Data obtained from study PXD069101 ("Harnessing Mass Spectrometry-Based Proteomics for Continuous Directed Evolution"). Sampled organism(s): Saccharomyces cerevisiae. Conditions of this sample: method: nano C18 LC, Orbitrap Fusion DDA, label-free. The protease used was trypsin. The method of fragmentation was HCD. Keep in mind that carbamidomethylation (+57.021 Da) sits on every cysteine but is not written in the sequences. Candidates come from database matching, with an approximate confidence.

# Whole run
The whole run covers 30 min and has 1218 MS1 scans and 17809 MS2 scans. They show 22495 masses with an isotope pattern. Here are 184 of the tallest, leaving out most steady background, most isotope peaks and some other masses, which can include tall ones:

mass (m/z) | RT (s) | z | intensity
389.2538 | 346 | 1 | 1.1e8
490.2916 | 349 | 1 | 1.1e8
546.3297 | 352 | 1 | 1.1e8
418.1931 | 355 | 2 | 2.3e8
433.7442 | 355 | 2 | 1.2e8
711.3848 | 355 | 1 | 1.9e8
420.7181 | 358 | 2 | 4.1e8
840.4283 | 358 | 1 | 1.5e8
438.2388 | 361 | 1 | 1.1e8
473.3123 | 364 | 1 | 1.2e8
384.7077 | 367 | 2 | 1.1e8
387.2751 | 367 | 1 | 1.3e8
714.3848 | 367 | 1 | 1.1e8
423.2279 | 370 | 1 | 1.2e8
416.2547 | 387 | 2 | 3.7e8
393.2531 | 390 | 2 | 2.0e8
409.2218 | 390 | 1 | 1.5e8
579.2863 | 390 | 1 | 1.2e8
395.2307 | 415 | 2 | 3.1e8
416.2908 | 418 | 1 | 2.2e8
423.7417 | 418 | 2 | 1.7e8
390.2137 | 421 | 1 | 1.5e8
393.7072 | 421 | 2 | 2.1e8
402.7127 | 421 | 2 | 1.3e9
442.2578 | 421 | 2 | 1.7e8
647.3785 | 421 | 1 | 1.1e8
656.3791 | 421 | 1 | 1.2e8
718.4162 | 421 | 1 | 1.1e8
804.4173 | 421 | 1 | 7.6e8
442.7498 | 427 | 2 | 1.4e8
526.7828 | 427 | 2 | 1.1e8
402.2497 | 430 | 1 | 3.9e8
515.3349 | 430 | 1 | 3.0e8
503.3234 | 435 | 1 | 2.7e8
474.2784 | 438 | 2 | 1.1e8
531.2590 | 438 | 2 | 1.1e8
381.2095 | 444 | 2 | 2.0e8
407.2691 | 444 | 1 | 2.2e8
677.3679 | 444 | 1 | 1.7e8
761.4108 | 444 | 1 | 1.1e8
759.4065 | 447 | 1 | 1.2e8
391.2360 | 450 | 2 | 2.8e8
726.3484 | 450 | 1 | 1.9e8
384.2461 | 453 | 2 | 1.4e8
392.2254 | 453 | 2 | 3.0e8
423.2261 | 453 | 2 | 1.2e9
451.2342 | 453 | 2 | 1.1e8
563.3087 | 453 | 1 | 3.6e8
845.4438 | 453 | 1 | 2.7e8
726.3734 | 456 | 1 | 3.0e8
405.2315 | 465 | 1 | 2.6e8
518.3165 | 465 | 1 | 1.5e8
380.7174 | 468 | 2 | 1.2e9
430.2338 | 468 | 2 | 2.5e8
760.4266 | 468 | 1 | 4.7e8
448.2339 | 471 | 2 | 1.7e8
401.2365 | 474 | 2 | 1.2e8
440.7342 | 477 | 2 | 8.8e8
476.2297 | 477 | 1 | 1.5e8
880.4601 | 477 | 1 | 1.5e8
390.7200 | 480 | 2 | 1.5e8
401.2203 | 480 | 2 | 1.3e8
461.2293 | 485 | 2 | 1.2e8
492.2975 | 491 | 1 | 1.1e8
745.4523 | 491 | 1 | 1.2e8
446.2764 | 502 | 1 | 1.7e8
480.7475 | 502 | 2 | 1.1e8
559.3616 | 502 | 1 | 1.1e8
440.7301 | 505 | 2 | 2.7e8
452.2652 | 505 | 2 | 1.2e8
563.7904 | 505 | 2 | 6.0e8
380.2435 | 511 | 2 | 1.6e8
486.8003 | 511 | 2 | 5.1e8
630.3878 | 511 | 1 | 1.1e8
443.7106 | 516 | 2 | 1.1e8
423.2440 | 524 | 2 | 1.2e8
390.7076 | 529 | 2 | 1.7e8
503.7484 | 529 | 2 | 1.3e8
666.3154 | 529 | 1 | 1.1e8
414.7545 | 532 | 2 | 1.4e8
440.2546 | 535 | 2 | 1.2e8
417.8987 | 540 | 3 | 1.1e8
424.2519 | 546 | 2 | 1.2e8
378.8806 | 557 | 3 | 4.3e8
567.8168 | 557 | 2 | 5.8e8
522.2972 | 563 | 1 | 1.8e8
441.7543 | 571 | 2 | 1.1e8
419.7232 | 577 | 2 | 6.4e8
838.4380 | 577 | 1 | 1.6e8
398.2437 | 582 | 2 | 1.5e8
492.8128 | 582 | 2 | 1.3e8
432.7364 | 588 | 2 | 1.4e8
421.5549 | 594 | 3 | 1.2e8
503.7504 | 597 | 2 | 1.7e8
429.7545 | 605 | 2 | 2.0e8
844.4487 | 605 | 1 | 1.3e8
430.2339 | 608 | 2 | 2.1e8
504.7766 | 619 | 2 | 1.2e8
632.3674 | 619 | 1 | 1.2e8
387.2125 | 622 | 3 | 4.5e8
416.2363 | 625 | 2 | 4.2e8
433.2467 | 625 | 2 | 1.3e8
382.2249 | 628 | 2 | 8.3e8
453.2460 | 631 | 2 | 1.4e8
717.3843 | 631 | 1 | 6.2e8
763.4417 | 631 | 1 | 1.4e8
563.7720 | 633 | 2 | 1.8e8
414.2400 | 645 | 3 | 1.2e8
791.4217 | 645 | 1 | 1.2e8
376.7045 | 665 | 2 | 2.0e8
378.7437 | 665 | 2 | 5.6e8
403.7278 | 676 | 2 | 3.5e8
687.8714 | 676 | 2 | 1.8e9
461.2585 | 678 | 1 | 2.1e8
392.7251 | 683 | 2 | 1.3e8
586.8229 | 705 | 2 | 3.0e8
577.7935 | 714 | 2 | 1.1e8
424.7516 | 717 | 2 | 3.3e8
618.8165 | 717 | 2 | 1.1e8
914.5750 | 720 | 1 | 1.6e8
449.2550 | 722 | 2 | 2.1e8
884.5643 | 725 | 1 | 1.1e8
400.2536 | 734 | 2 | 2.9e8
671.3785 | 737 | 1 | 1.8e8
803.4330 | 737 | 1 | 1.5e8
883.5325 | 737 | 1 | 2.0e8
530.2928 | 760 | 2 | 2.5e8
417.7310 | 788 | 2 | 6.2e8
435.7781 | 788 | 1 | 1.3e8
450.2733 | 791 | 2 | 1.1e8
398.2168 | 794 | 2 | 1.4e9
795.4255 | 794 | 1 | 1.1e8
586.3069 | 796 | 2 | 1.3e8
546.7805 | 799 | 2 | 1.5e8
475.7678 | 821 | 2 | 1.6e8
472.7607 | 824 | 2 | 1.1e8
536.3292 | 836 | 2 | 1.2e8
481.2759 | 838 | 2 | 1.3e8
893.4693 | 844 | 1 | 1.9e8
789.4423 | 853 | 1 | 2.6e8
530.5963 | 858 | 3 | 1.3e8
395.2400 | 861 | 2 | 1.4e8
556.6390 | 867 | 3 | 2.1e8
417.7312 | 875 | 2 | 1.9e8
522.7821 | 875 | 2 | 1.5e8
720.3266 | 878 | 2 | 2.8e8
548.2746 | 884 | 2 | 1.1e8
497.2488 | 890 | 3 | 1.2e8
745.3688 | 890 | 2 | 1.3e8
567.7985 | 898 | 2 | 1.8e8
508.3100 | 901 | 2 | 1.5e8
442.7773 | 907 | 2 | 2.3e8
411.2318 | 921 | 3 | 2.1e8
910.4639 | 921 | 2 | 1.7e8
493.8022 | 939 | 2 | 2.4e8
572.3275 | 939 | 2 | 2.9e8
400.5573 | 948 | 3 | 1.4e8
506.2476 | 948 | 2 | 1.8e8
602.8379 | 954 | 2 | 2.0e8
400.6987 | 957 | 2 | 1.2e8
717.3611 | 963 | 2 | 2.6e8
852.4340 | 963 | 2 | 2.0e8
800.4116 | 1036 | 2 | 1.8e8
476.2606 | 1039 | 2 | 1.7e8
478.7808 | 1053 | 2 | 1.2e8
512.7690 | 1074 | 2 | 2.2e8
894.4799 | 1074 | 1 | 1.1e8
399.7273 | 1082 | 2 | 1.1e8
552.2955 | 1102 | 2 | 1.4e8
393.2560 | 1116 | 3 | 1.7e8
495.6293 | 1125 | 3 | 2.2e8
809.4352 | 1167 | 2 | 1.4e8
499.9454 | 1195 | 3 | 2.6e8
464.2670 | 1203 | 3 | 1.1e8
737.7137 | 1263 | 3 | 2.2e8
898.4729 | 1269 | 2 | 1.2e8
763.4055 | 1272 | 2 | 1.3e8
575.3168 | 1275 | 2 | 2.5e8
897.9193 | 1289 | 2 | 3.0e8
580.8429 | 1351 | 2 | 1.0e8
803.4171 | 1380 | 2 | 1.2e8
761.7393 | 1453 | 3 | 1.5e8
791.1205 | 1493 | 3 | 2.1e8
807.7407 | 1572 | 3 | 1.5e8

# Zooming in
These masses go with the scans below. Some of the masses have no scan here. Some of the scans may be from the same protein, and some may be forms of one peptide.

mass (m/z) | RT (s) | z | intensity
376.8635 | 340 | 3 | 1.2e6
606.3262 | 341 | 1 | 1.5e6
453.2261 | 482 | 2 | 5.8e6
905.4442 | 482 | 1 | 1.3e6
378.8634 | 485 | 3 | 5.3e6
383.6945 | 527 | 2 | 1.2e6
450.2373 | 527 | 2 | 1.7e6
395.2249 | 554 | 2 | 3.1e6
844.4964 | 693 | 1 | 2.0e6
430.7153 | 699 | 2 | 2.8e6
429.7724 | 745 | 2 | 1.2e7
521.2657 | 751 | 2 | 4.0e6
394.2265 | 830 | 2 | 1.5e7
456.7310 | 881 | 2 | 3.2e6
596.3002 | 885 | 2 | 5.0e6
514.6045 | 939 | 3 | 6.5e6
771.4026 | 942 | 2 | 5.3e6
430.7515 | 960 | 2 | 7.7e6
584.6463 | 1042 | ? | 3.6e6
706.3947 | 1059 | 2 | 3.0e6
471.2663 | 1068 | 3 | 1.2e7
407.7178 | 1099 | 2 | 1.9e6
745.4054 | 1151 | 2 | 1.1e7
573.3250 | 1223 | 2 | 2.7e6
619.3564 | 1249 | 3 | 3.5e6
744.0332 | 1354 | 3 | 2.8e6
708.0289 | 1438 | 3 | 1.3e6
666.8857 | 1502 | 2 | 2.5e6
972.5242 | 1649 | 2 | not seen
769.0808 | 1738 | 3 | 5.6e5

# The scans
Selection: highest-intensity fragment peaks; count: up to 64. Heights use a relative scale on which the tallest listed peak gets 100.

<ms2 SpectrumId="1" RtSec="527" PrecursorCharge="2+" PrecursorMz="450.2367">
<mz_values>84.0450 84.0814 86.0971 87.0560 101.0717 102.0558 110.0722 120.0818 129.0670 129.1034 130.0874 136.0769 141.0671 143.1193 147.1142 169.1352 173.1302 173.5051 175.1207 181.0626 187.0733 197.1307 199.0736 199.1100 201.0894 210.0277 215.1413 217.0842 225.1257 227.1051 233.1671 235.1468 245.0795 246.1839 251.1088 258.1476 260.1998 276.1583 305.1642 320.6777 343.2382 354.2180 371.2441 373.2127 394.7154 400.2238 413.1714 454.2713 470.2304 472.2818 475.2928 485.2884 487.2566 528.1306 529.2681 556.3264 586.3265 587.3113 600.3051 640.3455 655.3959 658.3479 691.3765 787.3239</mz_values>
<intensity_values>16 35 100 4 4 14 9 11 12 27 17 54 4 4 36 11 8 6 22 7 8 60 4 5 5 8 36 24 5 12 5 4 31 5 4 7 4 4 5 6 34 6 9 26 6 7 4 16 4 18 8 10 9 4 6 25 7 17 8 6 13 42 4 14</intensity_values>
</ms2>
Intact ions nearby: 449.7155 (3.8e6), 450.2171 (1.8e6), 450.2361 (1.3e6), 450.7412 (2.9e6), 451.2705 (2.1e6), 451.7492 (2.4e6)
Leading candidate: DEVANPVR (0.90)
Explained peaks: y1 175.1207, y3 371.2441, y4 485.2884, y5 556.3264, y6 655.3959, b2 245.0795, y3-17 354.2180, a2 217.0842, imm E-18 84.0450, imm N 87.0560, imm E 102.0558

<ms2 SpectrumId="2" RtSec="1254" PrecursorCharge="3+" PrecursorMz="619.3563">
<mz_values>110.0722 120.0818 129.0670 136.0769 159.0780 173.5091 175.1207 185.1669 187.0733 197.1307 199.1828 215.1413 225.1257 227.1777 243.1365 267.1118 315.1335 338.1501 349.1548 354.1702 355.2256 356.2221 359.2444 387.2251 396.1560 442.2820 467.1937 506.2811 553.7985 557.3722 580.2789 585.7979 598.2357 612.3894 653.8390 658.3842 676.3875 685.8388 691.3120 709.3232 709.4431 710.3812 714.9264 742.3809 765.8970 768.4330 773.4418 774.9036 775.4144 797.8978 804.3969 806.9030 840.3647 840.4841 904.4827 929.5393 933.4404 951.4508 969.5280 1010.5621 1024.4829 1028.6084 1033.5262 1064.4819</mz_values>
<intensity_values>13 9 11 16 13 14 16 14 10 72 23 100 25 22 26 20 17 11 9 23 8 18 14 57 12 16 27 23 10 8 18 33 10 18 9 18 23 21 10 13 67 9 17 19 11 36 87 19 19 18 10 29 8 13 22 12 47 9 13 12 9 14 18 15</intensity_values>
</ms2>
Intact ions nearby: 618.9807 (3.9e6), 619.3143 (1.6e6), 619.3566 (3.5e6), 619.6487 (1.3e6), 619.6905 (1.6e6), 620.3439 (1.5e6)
Leading candidate: GEQILSTVVEDKPLLSK (0.90)
Explained peaks: y5 557.3722, y8 929.5393, y9 1028.6084, y12(2+) 658.3842, y13(2+) 714.9264, b2 187.0733, b3 315.1335, a2 159.0780

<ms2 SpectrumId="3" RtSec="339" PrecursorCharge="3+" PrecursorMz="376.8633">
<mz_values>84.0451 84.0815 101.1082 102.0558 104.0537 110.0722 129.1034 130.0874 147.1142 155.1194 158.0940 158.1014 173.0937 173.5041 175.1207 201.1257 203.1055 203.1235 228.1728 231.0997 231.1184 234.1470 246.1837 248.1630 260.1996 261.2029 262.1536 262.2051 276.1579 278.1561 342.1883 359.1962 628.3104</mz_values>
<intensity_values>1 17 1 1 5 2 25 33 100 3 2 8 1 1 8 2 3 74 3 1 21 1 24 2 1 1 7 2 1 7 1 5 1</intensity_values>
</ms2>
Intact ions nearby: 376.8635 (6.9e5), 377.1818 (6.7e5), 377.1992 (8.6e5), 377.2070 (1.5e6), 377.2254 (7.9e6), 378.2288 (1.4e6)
Leading candidate: KAEATGEAHSK (0.90)
Explained peaks: y1 147.1142, y2 234.1470, y6 628.3104, y1-18 129.1034, y1-17 130.0874, a1 101.1082, imm E-18 84.0451, imm K-17 84.0815, imm E 102.0558, imm H 110.0722

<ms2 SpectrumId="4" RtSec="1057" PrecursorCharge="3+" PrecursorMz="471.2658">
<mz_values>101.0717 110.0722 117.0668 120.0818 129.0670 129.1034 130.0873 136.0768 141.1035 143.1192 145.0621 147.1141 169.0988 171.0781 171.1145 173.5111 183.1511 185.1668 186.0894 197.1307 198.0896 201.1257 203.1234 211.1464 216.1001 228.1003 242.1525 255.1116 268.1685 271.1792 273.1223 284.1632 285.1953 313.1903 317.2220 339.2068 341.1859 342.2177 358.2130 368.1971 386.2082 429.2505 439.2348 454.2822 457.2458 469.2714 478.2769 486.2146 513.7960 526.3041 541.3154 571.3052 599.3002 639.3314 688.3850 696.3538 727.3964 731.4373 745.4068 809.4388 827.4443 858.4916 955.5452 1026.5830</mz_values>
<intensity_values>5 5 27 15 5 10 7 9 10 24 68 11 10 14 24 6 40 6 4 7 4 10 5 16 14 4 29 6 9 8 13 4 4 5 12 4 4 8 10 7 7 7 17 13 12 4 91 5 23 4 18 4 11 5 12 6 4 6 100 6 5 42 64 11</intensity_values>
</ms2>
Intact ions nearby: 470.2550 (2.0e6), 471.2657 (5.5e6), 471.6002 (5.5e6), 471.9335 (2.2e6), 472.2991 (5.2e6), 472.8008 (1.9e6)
Leading candidate: SGAGLAPLGFSHGLK (0.99)
Explained peaks: y1 147.1141, y3 317.2220, y4 454.2822, y5 541.3154, y6 688.3850, y7 745.4068, y8 858.4916, y9 955.5452, y9(2+) 478.2769, y10 1026.5830, y10(2+) 513.7960, b2 145.0621, b3 216.1001, b4 273.1223, b5 386.2082, b6 457.2458, y1-18 129.1034, y1-17 130.0873, y7-18 727.3964, y9-18(2+) 469.2714, b3-18 198.0896, b4-18 255.1116, b5-18 368.1971, b6-18 439.2348, a2 117.0668, a5 358.2130, a6 429.2505, internal-GA-28 101.0717, internal-GA 129.0670, internal-AP-28 141.1035, internal-GL-28 143.1192, internal-AP 169.0988, internal-GL 171.1145, internal-PL-28 183.1511, internal-GAG 186.0894, internal-PL 211.1464, internal-AGL 242.1525, internal-PLG 268.1685, internal-AGLA 313.1903, internal-GLAP 339.2068, internal-PLGFSH 639.3314, imm H 110.0722, imm F 120.0818

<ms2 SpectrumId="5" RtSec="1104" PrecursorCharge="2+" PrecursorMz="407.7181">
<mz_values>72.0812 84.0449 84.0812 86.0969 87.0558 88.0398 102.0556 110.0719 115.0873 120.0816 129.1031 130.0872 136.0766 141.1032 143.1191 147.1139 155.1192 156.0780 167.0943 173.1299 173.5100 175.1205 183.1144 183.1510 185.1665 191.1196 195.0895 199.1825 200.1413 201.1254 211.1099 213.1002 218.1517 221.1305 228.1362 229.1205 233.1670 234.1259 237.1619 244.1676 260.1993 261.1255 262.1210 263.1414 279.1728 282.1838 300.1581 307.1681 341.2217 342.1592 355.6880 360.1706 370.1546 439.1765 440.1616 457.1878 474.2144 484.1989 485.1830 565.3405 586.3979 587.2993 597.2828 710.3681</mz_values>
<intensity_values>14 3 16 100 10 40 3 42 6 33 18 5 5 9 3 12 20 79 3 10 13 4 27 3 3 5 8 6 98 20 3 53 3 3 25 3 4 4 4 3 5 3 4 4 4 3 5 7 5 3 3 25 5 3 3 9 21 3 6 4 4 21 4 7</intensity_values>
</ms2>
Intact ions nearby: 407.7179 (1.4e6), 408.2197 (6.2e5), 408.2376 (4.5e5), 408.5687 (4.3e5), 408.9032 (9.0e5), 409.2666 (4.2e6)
Leading candidate: NLLNFGH (0.98)
Explained peaks: y1 156.0780, y2 213.1002, y3 360.1706, y4 474.2144, y5 587.2993, b2 228.1362, b3 341.2217, y2-18 195.0895, y3-18 342.1592, y4-17 457.1878, b2-17 211.1099, a1 87.0558, a2 200.1413, internal-NF-28 234.1259, internal-NF 262.1210, imm L/I 86.0969, imm H 110.0719, imm F 120.0816

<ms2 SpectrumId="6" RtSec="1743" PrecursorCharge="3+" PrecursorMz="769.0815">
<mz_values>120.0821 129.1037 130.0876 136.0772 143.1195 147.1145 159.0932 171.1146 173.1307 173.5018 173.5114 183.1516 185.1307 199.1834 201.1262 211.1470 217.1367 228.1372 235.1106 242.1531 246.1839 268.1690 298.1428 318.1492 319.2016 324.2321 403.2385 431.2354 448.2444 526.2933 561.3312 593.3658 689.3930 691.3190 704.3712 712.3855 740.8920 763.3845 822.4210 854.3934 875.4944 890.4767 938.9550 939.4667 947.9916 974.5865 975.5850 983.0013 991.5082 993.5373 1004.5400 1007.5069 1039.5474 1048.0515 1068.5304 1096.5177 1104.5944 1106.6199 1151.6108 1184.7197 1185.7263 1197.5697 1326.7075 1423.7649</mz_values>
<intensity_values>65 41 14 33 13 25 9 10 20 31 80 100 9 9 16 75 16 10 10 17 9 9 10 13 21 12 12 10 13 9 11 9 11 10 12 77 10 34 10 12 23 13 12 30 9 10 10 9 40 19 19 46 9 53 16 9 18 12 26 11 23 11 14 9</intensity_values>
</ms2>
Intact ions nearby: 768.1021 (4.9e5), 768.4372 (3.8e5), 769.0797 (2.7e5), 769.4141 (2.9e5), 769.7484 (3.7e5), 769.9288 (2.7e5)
Leading candidate: PLLSDWLSNKFESVQLETAK (0.99)
Explained peaks: y1 147.1145, y3 319.2016, y4 448.2444, y5 561.3312, y6 689.3930, y8 875.4944, y9 1004.5400, y10 1151.6108, y13(2+) 740.8920, y15(2+) 890.4767, y16(2+) 947.9916, y17(2+) 991.5082, y18(2+) 1048.0515, y19(2+) 1104.5944, b2 211.1470, b3 324.2321, b5 526.2933, y1-18 129.1037, y1-17 130.0876, y2-17 201.1262, y17-17(2+) 983.0013, y18-17(2+) 1039.5474, a2 183.1516, internal-VQ 228.1372, internal-QL 242.1531, imm F 120.0821, imm W 159.0932

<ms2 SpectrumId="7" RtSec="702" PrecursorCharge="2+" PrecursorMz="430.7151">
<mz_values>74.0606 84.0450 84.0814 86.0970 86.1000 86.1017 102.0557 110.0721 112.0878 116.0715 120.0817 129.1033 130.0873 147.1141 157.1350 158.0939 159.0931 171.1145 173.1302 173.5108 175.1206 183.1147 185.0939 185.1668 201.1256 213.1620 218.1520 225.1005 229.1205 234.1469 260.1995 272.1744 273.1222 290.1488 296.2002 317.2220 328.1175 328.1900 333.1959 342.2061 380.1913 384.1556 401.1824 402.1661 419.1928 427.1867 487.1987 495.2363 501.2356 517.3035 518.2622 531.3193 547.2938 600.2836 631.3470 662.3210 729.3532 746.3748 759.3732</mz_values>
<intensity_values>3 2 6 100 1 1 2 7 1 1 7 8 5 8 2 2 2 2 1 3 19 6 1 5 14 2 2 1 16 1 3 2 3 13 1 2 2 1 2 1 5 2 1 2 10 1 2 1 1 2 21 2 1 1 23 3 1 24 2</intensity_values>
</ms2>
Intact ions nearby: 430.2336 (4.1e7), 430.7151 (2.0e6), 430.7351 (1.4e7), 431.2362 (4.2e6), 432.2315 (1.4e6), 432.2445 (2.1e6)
Leading candidate: TPDDVWK (0.90)
Explained peaks: y1 147.1141, y2 333.1959, y4 547.2938, y5 662.3210, y6 759.3732, y6(2+) 380.1913, y1-18 129.1033, y1-17 130.0873, a1 74.0606, a2 171.1145, imm K-17 84.0814, imm W 159.0931

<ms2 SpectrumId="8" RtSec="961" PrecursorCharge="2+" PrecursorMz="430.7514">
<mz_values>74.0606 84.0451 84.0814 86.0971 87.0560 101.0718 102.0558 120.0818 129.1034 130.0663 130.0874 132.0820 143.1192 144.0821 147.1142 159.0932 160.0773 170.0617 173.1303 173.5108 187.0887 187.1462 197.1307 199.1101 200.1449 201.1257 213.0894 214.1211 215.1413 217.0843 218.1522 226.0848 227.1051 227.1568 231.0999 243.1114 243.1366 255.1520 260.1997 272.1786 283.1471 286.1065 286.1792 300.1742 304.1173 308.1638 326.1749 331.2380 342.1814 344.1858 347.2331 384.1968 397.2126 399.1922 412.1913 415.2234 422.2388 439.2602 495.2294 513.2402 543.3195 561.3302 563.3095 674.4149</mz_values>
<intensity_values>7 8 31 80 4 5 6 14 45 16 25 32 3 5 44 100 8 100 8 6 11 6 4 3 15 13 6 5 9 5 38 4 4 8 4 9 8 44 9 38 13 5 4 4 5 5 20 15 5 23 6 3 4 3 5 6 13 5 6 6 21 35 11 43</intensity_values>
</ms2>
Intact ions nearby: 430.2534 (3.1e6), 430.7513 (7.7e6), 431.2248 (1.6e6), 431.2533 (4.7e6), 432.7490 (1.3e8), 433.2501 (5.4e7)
Leading candidate: WLETLAK (0.99)
Explained peaks: y1 147.1142, y2 218.1522, y3 331.2380, y5 561.3302, y6 674.4149, b2 300.1742, y1-18 129.1034, y1-17 130.0874, y2-17 201.1257, y5-18 543.3195, a2 272.1786, p-17(2+) 422.2388, internal-TL-28 187.1462, internal-TL-18 197.1307, internal-ET-18 213.0894, internal-TL 215.1413, internal-ET 231.0999, internal-LE 243.1366, internal-TLA 286.1792, internal-LET-18 326.1749, internal-LET 344.1858, internal-ETLA 415.2234, imm T 74.0606, imm E-18 84.0451, imm K-17 84.0814, imm L/I 86.0971, imm E 102.0558, imm W 159.0932

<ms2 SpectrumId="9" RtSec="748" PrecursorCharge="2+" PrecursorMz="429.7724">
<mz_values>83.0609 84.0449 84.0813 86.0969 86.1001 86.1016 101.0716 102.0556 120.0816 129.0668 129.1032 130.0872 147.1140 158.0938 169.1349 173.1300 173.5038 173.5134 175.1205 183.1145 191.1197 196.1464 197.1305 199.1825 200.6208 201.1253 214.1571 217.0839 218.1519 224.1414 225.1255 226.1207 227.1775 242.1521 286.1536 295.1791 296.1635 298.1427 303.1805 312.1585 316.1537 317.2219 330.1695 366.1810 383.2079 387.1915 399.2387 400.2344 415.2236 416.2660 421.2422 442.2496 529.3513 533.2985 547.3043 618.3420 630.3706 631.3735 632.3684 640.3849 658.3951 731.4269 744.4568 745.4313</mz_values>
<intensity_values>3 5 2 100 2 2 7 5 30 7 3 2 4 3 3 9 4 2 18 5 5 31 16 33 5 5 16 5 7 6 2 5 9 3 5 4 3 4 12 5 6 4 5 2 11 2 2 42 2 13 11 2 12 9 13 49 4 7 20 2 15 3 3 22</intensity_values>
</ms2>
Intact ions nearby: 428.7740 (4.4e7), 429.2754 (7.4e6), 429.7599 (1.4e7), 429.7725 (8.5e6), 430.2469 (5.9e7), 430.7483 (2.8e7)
Leading candidate: LLVSEVAK (0.99)
Explained peaks: y1 147.1140, y2 218.1519, y3 317.2219, y5 533.2985, y6 632.3684, b2 227.1775, y1-18 129.1032, y1-17 130.0872, y2-17 201.1253, a2 199.1825, internal-VSE-18 298.1427, internal-VSE 316.1537, internal-SEVA 387.1915, internal-VSEV 415.2236, imm E-18 84.0449, imm K-17 84.0813, imm L/I 86.0969, imm E 102.0556

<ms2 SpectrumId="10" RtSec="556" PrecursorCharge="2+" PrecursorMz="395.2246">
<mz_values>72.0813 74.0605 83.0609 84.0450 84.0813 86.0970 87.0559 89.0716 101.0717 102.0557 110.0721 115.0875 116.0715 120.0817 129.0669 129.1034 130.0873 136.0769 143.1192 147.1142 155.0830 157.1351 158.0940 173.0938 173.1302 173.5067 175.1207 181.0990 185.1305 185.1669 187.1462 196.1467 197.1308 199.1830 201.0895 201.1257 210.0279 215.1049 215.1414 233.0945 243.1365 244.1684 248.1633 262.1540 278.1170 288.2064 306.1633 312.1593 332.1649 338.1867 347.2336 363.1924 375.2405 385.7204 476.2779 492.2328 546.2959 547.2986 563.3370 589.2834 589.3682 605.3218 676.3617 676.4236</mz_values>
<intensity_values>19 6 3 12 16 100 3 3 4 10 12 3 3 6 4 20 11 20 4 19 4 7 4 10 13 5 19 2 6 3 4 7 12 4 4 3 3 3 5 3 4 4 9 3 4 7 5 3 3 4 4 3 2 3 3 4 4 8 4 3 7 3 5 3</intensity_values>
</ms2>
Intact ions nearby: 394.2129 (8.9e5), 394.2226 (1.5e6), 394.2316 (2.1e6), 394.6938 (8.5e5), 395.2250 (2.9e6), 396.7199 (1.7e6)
Leading candidate: IALEDTK (0.99)
Explained peaks: y1 147.1142, y2 248.1633, y3 363.1924, y4 492.2328, y5 605.3218, y6 676.3617, b2 185.1305, y1-18 129.1034, y1-17 130.0873, a2 157.1351, imm T 74.0605, imm E-18 84.0450, imm K-17 84.0813, imm L/I 86.0970, imm E 102.0557

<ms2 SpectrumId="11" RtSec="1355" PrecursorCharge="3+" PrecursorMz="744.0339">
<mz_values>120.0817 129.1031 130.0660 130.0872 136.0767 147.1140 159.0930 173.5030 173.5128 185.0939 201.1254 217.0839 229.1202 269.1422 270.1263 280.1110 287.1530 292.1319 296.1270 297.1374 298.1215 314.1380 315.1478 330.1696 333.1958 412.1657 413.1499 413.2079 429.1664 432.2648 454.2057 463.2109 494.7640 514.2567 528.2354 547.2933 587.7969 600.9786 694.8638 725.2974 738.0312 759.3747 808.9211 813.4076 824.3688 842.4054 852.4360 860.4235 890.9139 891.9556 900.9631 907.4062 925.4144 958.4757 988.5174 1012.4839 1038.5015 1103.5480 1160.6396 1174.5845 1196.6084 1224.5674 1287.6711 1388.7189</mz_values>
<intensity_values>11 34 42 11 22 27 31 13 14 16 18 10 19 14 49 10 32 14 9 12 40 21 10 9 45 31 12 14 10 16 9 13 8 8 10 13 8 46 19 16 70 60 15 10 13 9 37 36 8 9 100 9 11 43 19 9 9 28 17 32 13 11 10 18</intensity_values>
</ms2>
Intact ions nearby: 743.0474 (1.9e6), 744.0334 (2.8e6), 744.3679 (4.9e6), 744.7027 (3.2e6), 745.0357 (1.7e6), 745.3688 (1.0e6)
Compared with scan 7, this peptide measures about 1369.66 Da heavier. Recurring here: that scan's y1, y2, y4 and y6.
Leading candidate: QWDPSEVTLADKTPDDVWK (0.99)
Explained peaks: y1 147.1140, y2 333.1958, y3 432.2648, y4 547.2933, y6 759.3747, y7 860.4235, y8 988.5174, y8(2+) 494.7640, y9 1103.5480, y10 1174.5845, y10(2+) 587.7969, y11 1287.6711, y12 1388.7189, y12(2+) 694.8638, y14(2+) 808.9211, y15(2+) 852.4360, y16(2+) 900.9631, y16(3+) 600.9786, y17(2+) 958.4757, b2 315.1478, b15(2+) 842.4054, y1-18 129.1031, y1-17 130.0872, y16-18(2+) 891.9556, b2-18 297.1374, b2-17 298.1215, b3-18 412.1657, b3-17 413.1499, b6-18 725.2974, b7-18 824.3688, b8-18 925.4144, b9-18 1038.5015, b11-18 1224.5674, b16-18(2+) 890.9139, a2 287.1530, p-18(3+) 738.0312, internal-PS 185.0939, internal-VT 201.1254, internal-SE 217.0839, internal-EV 229.1202, internal-PSE-18 296.1270, internal-PSE 314.1380, internal-EVT 330.1696, internal-PSEV 413.2079, internal-DPSE 429.1664, internal-PSEVT 514.2567, imm W 159.0930

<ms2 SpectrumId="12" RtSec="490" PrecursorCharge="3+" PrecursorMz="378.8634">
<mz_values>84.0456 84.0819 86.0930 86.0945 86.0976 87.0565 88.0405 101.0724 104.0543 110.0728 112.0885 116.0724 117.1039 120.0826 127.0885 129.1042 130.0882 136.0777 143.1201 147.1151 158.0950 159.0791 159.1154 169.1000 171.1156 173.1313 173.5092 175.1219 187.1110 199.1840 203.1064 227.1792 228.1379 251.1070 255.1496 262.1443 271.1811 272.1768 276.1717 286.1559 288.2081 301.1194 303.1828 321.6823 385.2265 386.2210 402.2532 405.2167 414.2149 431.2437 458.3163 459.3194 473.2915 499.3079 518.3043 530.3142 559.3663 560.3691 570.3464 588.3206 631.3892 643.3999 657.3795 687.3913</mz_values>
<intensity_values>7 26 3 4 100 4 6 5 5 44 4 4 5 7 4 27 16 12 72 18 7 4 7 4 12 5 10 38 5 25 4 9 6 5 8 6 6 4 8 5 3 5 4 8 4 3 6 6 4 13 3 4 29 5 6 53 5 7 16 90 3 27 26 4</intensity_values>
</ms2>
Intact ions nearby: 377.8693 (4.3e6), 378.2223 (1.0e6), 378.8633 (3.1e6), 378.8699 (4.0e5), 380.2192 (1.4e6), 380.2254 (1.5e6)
Leading candidate: DNHHLLETR (0.95)
Explained peaks: y1 175.1219, y2 276.1717, y3 405.2167, y4 518.3043, y5 631.3892, y1-17 158.0950, a1 88.0405, imm E-18 84.0456, imm L/I 86.0976, imm N 87.0565, imm H 110.0728, imm R-17 112.0885
Further peaks fit a co-eluting peptide: AVDANLR, charge 2, m/z 379.72; its peaks: b2 171.1156, y2 288.2081, y3 402.2532, y4 473.2915, y5 588.3206, y6 687.3913

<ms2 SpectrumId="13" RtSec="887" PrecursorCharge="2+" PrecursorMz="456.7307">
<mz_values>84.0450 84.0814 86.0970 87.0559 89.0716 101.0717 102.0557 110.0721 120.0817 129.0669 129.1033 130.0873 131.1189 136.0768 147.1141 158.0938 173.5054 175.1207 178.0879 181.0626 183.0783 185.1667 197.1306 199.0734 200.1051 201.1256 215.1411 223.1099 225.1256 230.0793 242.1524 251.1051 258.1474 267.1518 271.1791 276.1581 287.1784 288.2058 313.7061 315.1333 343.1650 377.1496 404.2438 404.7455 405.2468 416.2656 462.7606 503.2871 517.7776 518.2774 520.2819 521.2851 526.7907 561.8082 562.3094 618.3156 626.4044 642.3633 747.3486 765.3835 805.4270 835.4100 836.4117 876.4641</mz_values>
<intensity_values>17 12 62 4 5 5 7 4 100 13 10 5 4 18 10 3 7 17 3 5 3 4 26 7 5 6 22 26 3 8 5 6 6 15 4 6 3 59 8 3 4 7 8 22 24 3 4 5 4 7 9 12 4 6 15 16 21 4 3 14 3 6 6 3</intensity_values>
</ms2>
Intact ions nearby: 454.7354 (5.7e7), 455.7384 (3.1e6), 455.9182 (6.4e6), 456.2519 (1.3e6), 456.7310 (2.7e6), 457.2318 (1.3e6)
Leading candidate: FFDNIEK (0.99)
Explained peaks: y1 147.1141, y2 276.1581, y4 503.2871, y5 618.3156, y6 765.3835, y1-18 129.1033, y1-17 130.0873, y2-18 258.1474, a2 267.1518, internal-DNI 343.1650, internal-FDN 377.1496, imm E-18 84.0450, imm K-17 84.0814, imm L/I 86.0970, imm N 87.0559, imm E 102.0557, imm F 120.0817

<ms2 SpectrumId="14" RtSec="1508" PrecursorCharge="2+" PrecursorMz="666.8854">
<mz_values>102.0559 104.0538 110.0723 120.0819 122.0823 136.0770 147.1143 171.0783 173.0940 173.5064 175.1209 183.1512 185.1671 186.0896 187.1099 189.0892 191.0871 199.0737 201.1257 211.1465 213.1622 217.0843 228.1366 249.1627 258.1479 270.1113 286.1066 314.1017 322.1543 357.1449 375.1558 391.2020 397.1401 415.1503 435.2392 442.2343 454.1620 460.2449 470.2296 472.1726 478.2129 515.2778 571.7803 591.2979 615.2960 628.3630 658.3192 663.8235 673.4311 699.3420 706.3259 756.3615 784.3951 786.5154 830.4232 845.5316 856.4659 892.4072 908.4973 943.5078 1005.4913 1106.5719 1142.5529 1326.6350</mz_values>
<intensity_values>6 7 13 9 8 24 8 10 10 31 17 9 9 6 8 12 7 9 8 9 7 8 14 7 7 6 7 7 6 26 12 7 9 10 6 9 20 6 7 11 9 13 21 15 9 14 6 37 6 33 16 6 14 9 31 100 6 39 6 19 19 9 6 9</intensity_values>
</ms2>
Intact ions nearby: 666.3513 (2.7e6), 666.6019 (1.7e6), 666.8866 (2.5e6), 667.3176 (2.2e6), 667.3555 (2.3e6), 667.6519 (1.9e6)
Leading candidate: ATDSIPIIFTVR (0.90)
Explained peaks: y1 175.1209, y7 845.5316, b2 173.0940, b4 375.1558, b3-18 270.1113, b4-18 357.1449, b5-18 470.2296, imm F 120.0819

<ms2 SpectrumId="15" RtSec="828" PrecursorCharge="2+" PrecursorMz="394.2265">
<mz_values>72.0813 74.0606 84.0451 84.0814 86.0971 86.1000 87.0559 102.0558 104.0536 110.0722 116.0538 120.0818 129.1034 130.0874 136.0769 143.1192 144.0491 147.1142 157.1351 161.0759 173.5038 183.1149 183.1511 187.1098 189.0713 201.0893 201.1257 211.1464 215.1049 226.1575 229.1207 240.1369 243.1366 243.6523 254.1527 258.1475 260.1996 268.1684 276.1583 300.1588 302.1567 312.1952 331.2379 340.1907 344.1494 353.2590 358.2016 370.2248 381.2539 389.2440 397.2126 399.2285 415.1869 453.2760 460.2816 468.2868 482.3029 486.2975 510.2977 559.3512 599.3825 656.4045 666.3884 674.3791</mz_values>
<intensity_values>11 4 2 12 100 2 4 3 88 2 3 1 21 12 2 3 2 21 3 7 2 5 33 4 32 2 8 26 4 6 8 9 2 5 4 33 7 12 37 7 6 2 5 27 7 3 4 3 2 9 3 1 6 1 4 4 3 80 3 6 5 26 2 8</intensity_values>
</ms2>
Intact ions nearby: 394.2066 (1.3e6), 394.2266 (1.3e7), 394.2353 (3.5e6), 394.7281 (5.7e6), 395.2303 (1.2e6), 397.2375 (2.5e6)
Leading candidate: MGLPIEK (0.99)
Explained peaks: y1 147.1142, y2 276.1583, y3 389.2440, y4 486.2975, y4(2+) 243.6523, y5 599.3825, y6 656.4045, b2 189.0713, b3 302.1567, y1-18 129.1034, y1-17 130.0874, y2-18 258.1475, y4-18 468.2868, a2 161.0759, internal-LP-28 183.1511, internal-LP 211.1464, internal-IE 243.1366, internal-GLP 268.1684, internal-PIE 340.1907, internal-GLPI 381.2539, internal-LPIE 453.2760, imm E-18 84.0451, imm K-17 84.0814, imm L/I 86.0971, imm E 102.0558, imm M 104.0536

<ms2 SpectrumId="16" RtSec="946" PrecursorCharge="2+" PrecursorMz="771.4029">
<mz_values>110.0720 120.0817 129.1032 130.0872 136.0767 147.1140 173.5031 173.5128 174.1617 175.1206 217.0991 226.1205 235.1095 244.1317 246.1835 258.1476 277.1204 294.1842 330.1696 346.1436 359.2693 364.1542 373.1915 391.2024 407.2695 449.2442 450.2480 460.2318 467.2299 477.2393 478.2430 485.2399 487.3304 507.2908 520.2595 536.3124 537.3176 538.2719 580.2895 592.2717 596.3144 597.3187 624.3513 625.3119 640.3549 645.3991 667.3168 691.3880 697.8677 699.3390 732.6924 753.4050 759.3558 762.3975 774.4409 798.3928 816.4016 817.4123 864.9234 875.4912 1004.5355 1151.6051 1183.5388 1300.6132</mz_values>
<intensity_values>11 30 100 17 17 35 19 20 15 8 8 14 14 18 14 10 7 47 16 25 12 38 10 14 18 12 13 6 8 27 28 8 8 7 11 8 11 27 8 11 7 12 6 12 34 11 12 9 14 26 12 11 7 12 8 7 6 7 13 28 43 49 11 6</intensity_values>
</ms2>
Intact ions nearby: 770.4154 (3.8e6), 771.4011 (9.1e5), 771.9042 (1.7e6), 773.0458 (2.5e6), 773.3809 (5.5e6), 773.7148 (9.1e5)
Leading candidate: FDKFETESAQLVK (0.99)
Explained peaks: y1 147.1140, y2 246.1835, y3 359.2693, y4 487.3304, y6 645.3991, y7 774.4409, y8 875.4912, y9 1004.5355, y10 1151.6051, y11(2+) 640.3549, y12(2+) 697.8677, b3 391.2024, b4 538.2719, b5 667.3168, b10 1183.5388, b10(2+) 592.2717, y1-18 129.1032, y1-17 130.0872, b3-18 373.1915, b4-18 520.2595, a2 235.1095, p-18(2+) 762.3975, imm F 120.0817

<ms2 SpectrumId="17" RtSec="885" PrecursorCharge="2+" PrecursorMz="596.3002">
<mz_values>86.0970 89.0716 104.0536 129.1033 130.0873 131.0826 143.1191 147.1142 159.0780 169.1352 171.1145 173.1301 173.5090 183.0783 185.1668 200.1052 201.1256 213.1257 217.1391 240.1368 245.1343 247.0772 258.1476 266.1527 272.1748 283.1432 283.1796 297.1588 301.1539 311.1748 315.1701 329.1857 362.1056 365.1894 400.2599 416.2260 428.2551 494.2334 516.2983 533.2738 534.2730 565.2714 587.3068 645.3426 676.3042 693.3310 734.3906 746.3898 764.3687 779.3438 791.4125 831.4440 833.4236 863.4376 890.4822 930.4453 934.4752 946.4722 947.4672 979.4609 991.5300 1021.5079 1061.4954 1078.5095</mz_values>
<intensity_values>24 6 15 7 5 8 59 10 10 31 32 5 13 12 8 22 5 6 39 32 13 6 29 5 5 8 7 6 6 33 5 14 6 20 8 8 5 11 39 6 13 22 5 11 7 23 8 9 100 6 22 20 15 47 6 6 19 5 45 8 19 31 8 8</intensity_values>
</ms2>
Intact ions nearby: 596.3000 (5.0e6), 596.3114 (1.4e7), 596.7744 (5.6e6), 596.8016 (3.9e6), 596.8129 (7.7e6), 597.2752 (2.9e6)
Leading candidate: LMNSTEPFPR (0.99)
Explained peaks: y2 272.1748, y4 516.2983, y5 645.3426, y6 746.3898, y7 833.4236, y8 947.4672, y9 1078.5095, b2 245.1343, b6 676.3042, y6-17(2+) 365.1894, y8-17 930.4453, a2 217.1391, imm L/I 86.0970, imm M 104.0536

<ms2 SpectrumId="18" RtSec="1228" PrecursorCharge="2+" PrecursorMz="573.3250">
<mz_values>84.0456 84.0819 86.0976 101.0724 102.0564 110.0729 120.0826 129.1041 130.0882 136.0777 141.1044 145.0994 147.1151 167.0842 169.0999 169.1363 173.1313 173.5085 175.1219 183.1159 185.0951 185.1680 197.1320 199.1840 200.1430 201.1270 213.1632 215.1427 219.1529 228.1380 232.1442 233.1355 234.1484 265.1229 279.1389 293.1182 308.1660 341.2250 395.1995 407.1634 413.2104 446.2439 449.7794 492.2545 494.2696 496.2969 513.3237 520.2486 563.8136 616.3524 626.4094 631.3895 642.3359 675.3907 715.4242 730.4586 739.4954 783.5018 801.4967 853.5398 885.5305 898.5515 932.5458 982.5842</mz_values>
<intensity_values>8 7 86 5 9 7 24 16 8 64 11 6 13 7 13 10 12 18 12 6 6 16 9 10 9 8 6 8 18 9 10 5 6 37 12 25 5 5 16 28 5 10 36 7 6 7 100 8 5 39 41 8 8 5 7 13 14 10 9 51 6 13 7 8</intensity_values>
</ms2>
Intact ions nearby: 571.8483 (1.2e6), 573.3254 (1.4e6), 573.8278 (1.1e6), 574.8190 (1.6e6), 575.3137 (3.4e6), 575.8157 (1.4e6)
Leading candidate: YENLLPQLR (0.99)
Explained peaks: y1 175.1219, y4 513.3237, y5 626.4094, y6 739.4954, y7 853.5398, y8 982.5842, b2 293.1182, b3 407.1634, b4 520.2486, y4-17 496.2969, a2 265.1229, a4 492.2545, internal-NL-28 200.1430, internal-NL 228.1380, internal-NLL 341.2250, imm E-18 84.0456, imm L/I 86.0976, imm Q 101.0724, imm E 102.0564, imm Y 136.0777

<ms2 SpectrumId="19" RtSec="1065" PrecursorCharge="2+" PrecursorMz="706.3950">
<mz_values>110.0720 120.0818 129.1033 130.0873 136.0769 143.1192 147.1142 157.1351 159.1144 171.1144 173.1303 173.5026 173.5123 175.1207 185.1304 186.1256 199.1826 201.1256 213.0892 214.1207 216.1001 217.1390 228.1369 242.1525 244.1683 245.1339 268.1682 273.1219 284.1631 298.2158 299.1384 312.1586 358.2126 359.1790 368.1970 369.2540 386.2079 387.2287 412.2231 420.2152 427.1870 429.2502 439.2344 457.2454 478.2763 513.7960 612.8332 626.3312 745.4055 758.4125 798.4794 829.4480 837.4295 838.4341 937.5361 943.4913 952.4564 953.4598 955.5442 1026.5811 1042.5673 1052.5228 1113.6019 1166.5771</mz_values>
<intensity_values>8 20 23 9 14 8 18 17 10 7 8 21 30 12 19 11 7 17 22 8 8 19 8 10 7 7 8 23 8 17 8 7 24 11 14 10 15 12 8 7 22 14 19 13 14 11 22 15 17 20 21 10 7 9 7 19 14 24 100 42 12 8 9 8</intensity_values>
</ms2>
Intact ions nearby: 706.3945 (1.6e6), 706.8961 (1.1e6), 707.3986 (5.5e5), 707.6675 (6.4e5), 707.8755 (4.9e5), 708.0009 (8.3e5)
The same neutral mass as scan 4, at another charge and at about the same time. Shared peaks include that scan's b5, b6, y1, y7, y9, y9(2+), y10 and y10(2+).
Leading candidate: SGAGLAPLGFSHGLK (0.90)
Explained peaks: y1 147.1142, y7 745.4055, y9 955.5442, y9(2+) 478.2763, y10 1026.5811, y10(2+) 513.7960, b3 216.1001, b4 273.1219, b5 386.2079, b6 457.2454, y1-18 129.1033, y1-17 130.0873, y9-18 937.5361, b5-18 368.1970, b6-18 439.2344, a5 358.2126, a6 429.2502, internal-AGL 242.1525, internal-PLG 268.1682, imm H 110.0720, imm F 120.0818

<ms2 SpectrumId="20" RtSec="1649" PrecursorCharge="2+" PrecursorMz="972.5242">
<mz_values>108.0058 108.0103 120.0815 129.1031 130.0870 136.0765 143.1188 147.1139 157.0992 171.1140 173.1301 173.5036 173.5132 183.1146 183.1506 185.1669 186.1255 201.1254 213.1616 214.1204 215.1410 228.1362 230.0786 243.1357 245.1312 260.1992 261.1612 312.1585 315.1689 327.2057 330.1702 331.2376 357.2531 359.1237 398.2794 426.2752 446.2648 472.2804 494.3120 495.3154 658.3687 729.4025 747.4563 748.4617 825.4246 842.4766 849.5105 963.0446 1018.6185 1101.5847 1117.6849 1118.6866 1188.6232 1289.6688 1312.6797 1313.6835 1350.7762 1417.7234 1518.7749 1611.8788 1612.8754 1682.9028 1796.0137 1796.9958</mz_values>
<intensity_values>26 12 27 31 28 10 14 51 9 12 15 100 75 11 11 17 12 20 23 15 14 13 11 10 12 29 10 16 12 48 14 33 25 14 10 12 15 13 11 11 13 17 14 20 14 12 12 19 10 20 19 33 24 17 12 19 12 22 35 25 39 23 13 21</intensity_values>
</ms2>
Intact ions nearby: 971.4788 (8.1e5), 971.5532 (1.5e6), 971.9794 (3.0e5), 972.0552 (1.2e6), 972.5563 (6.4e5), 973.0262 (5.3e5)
Leading candidate: IVNVTQTSCVLAWDPLK (0.99)
Explained peaks: y1 147.1139, y2 260.1992, y3 357.2531, y4 472.2804, y6 729.4025, y7 842.4766, y9 1101.5847, y10 1188.6232, y11 1289.6688, y12 1417.7234, y13 1518.7749, b2 213.1616, b3 327.2057, b4 426.2752, y1-18 129.1031, y1-17 130.0870, a2 185.1669, a4 398.2794, internal-NVT 315.1689

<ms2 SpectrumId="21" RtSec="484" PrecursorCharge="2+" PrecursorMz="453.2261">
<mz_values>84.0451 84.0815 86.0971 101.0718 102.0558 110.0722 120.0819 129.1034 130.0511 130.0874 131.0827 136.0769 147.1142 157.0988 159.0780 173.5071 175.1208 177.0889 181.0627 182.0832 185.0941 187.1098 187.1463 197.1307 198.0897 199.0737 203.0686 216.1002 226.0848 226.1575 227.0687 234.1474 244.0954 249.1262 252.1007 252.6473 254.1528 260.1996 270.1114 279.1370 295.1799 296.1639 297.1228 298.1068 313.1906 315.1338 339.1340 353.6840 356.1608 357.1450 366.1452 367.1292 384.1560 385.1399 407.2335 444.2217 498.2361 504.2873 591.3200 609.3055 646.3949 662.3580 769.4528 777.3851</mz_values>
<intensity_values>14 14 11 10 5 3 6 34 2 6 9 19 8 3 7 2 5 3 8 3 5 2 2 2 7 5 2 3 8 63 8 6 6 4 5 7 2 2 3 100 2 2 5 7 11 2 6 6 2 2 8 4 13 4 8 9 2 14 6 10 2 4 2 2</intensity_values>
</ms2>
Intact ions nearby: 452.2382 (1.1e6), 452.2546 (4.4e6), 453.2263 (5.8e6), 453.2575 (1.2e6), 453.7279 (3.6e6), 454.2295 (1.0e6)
Leading candidate: QDASPKPY (0.99)
Explained peaks: y1 182.0832, y2 279.1370, y3 407.2335, y4 504.2873, y4(2+) 252.6473, y5 591.3200, y5(2+) 296.1639, y6 662.3580, y7 777.3851, b2 244.0954, b3 315.1338, b2-18 226.0848, b2-17 227.0687, b3-18 297.1228, b3-17 298.1068, b4-18 384.1560, b4-17 385.1399, b6-18 609.3055, b7-18(2+) 353.6840, a1 101.0718, a2 216.1002, p-18(2+) 444.2217, internal-AS-28 131.0827, internal-SP-28 157.0988, internal-AS 159.0780, internal-SP 185.0941, internal-PK 226.1575, internal-SPK-18 295.1799, internal-SPK 313.1906, imm Q-17 84.0451, imm K-17 84.0815, imm Y 136.0769

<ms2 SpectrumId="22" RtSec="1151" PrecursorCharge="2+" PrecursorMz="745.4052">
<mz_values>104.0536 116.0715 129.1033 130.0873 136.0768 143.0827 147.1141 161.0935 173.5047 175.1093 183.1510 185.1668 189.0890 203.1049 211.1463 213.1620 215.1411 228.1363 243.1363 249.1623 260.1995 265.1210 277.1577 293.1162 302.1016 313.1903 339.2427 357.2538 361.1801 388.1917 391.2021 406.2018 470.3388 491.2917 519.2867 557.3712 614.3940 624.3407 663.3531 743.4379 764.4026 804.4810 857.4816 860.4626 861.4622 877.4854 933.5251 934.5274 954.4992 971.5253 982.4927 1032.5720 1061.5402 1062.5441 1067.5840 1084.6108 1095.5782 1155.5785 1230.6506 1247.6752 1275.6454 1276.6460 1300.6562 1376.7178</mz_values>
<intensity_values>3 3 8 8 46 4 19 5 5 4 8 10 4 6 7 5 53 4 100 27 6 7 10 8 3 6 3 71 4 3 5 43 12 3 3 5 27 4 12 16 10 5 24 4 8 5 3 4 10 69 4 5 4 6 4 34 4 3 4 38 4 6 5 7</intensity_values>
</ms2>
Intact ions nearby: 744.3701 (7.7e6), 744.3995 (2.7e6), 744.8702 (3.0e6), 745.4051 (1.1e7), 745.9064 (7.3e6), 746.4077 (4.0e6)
Leading candidate: IEYLNNEGSLPIK (0.99)
Explained peaks: y1 147.1141, y2 260.1995, y3 357.2538, y4 470.3388, y5 557.3712, y6 614.3940, y7 743.4379, y8 857.4816, y9 971.5253, y10 1084.6108, y11 1247.6752, y11(2+) 624.3407, y12 1376.7178, b2 243.1363, b3 406.2018, b4 519.2867, y1-18 129.1033, y1-17 130.0873, y3-18 339.2427, y9-17 954.4992, y10-17 1067.5840, y11-17 1230.6506, b3-18 388.1917, a2 215.1411, a4 491.2917, internal-LP-28 183.1510, internal-LP 211.1463, internal-LN 228.1363, internal-YL-28 249.1623, internal-EY-28 265.1210, internal-YL 277.1577, internal-EY 293.1162, internal-YLN 391.2021, imm Y 136.0768

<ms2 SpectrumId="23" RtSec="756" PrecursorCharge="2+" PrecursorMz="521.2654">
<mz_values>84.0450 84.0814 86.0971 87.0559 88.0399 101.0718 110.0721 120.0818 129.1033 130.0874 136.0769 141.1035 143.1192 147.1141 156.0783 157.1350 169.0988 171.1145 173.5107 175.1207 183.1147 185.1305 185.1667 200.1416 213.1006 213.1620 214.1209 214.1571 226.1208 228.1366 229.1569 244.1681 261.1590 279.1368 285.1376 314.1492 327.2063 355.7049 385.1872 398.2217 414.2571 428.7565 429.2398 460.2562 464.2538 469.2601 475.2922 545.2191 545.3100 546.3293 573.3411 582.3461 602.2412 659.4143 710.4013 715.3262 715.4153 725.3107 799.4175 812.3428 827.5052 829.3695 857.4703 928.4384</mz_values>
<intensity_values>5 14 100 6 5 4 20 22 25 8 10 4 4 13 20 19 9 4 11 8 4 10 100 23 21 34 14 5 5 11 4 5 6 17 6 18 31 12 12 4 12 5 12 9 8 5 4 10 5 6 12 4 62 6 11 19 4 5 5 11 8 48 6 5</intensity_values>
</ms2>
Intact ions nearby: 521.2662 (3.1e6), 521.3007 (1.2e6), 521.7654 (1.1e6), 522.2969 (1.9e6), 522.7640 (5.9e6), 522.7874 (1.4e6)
Leading candidate: LVNLGCATGH (0.99)
Explained peaks: y1 156.0783, y2 213.1006, y3 314.1492, y4 385.1872, y5 545.2191, y6 602.2412, y7 715.3262, y8 829.3695, y9 928.4384, b2 213.1620, b3 327.2063, y8-17 812.3428, a2 185.1667, internal-LG-28 143.1192, internal-LG 171.1145, internal-NL-28 200.1416, internal-VN 214.1209, internal-NL 228.1366, imm L/I 86.0971, imm N 87.0559, imm H 110.0721

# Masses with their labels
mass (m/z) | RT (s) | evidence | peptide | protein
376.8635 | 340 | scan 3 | KAEATGEAHSK | YPR148C
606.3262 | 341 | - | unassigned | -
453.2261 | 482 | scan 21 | QDASPKPY | RPL8A (or a close relative)
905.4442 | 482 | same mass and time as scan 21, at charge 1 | QDASPKPY | RPL8A (or a close relative)
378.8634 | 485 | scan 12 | DNHHLLETR | MET10
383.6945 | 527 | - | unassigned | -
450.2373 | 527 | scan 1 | DEVANPVR | ARO1
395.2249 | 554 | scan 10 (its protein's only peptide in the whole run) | IALEDTK | SAP190 (rests on one peptide)
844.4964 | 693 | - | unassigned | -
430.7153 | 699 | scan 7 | TPDDVWK | ZRT1
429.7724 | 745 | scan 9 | LLVSEVAK | PRE8
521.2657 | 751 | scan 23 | LVNLGCATGH | SAH1
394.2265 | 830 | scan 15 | MGLPIEK | THR4
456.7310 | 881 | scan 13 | FFDNIEK | CPA1
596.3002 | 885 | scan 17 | LMNSTEPFPR | TAL1
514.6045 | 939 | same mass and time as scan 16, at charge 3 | FDKFETESAQLVK | ARO1
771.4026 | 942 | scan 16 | FDKFETESAQLVK | ARO1
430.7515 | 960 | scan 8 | WLETLAK | ARO1
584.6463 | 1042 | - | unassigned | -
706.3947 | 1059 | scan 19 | SGAGLAPLGFSHGLK | MET10
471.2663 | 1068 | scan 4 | SGAGLAPLGFSHGLK | MET10
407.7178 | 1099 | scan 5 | NLLNFGH | ARO1
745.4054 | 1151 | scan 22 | IEYLNNEGSLPIK | ARO1
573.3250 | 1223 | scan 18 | YENLLPQLR | YMR027W
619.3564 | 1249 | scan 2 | GEQILSTVVEDKPLLSK | SMB1
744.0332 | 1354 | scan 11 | QWDPSEVTLADKTPDDVWK | ZRT1
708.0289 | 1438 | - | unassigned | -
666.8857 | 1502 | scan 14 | ATDSIPIIFTVR | ARO1
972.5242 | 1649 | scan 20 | IVNVTQTSCVLAWDPLK | CHS5
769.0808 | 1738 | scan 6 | PLLSDWLSNKFESVQLETAK | SEC21

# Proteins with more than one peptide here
- Scans 1, 5, 8, 14, 16 and 22: 6 peptides of Pentafunctional AROM polypeptide (ARO1, P08566). These scans cover residues 174-180, 273-279, 549-561, 840-847, 1128-1139 and 1338-1350 of its 1588 residues.
- Scans 4, 12 and 19: 2 peptides of Sulfite reductase [NADPH] flavoprotein component (MET10, P39692). These scans cover residues 80-94 and 722-730 of its 1035 residues.
- Scans 7 and 11: 2 peptides of Zinc-regulated transporter 1 (ZRT1, P32804). These scans cover residues 11-29 of its 376 residues.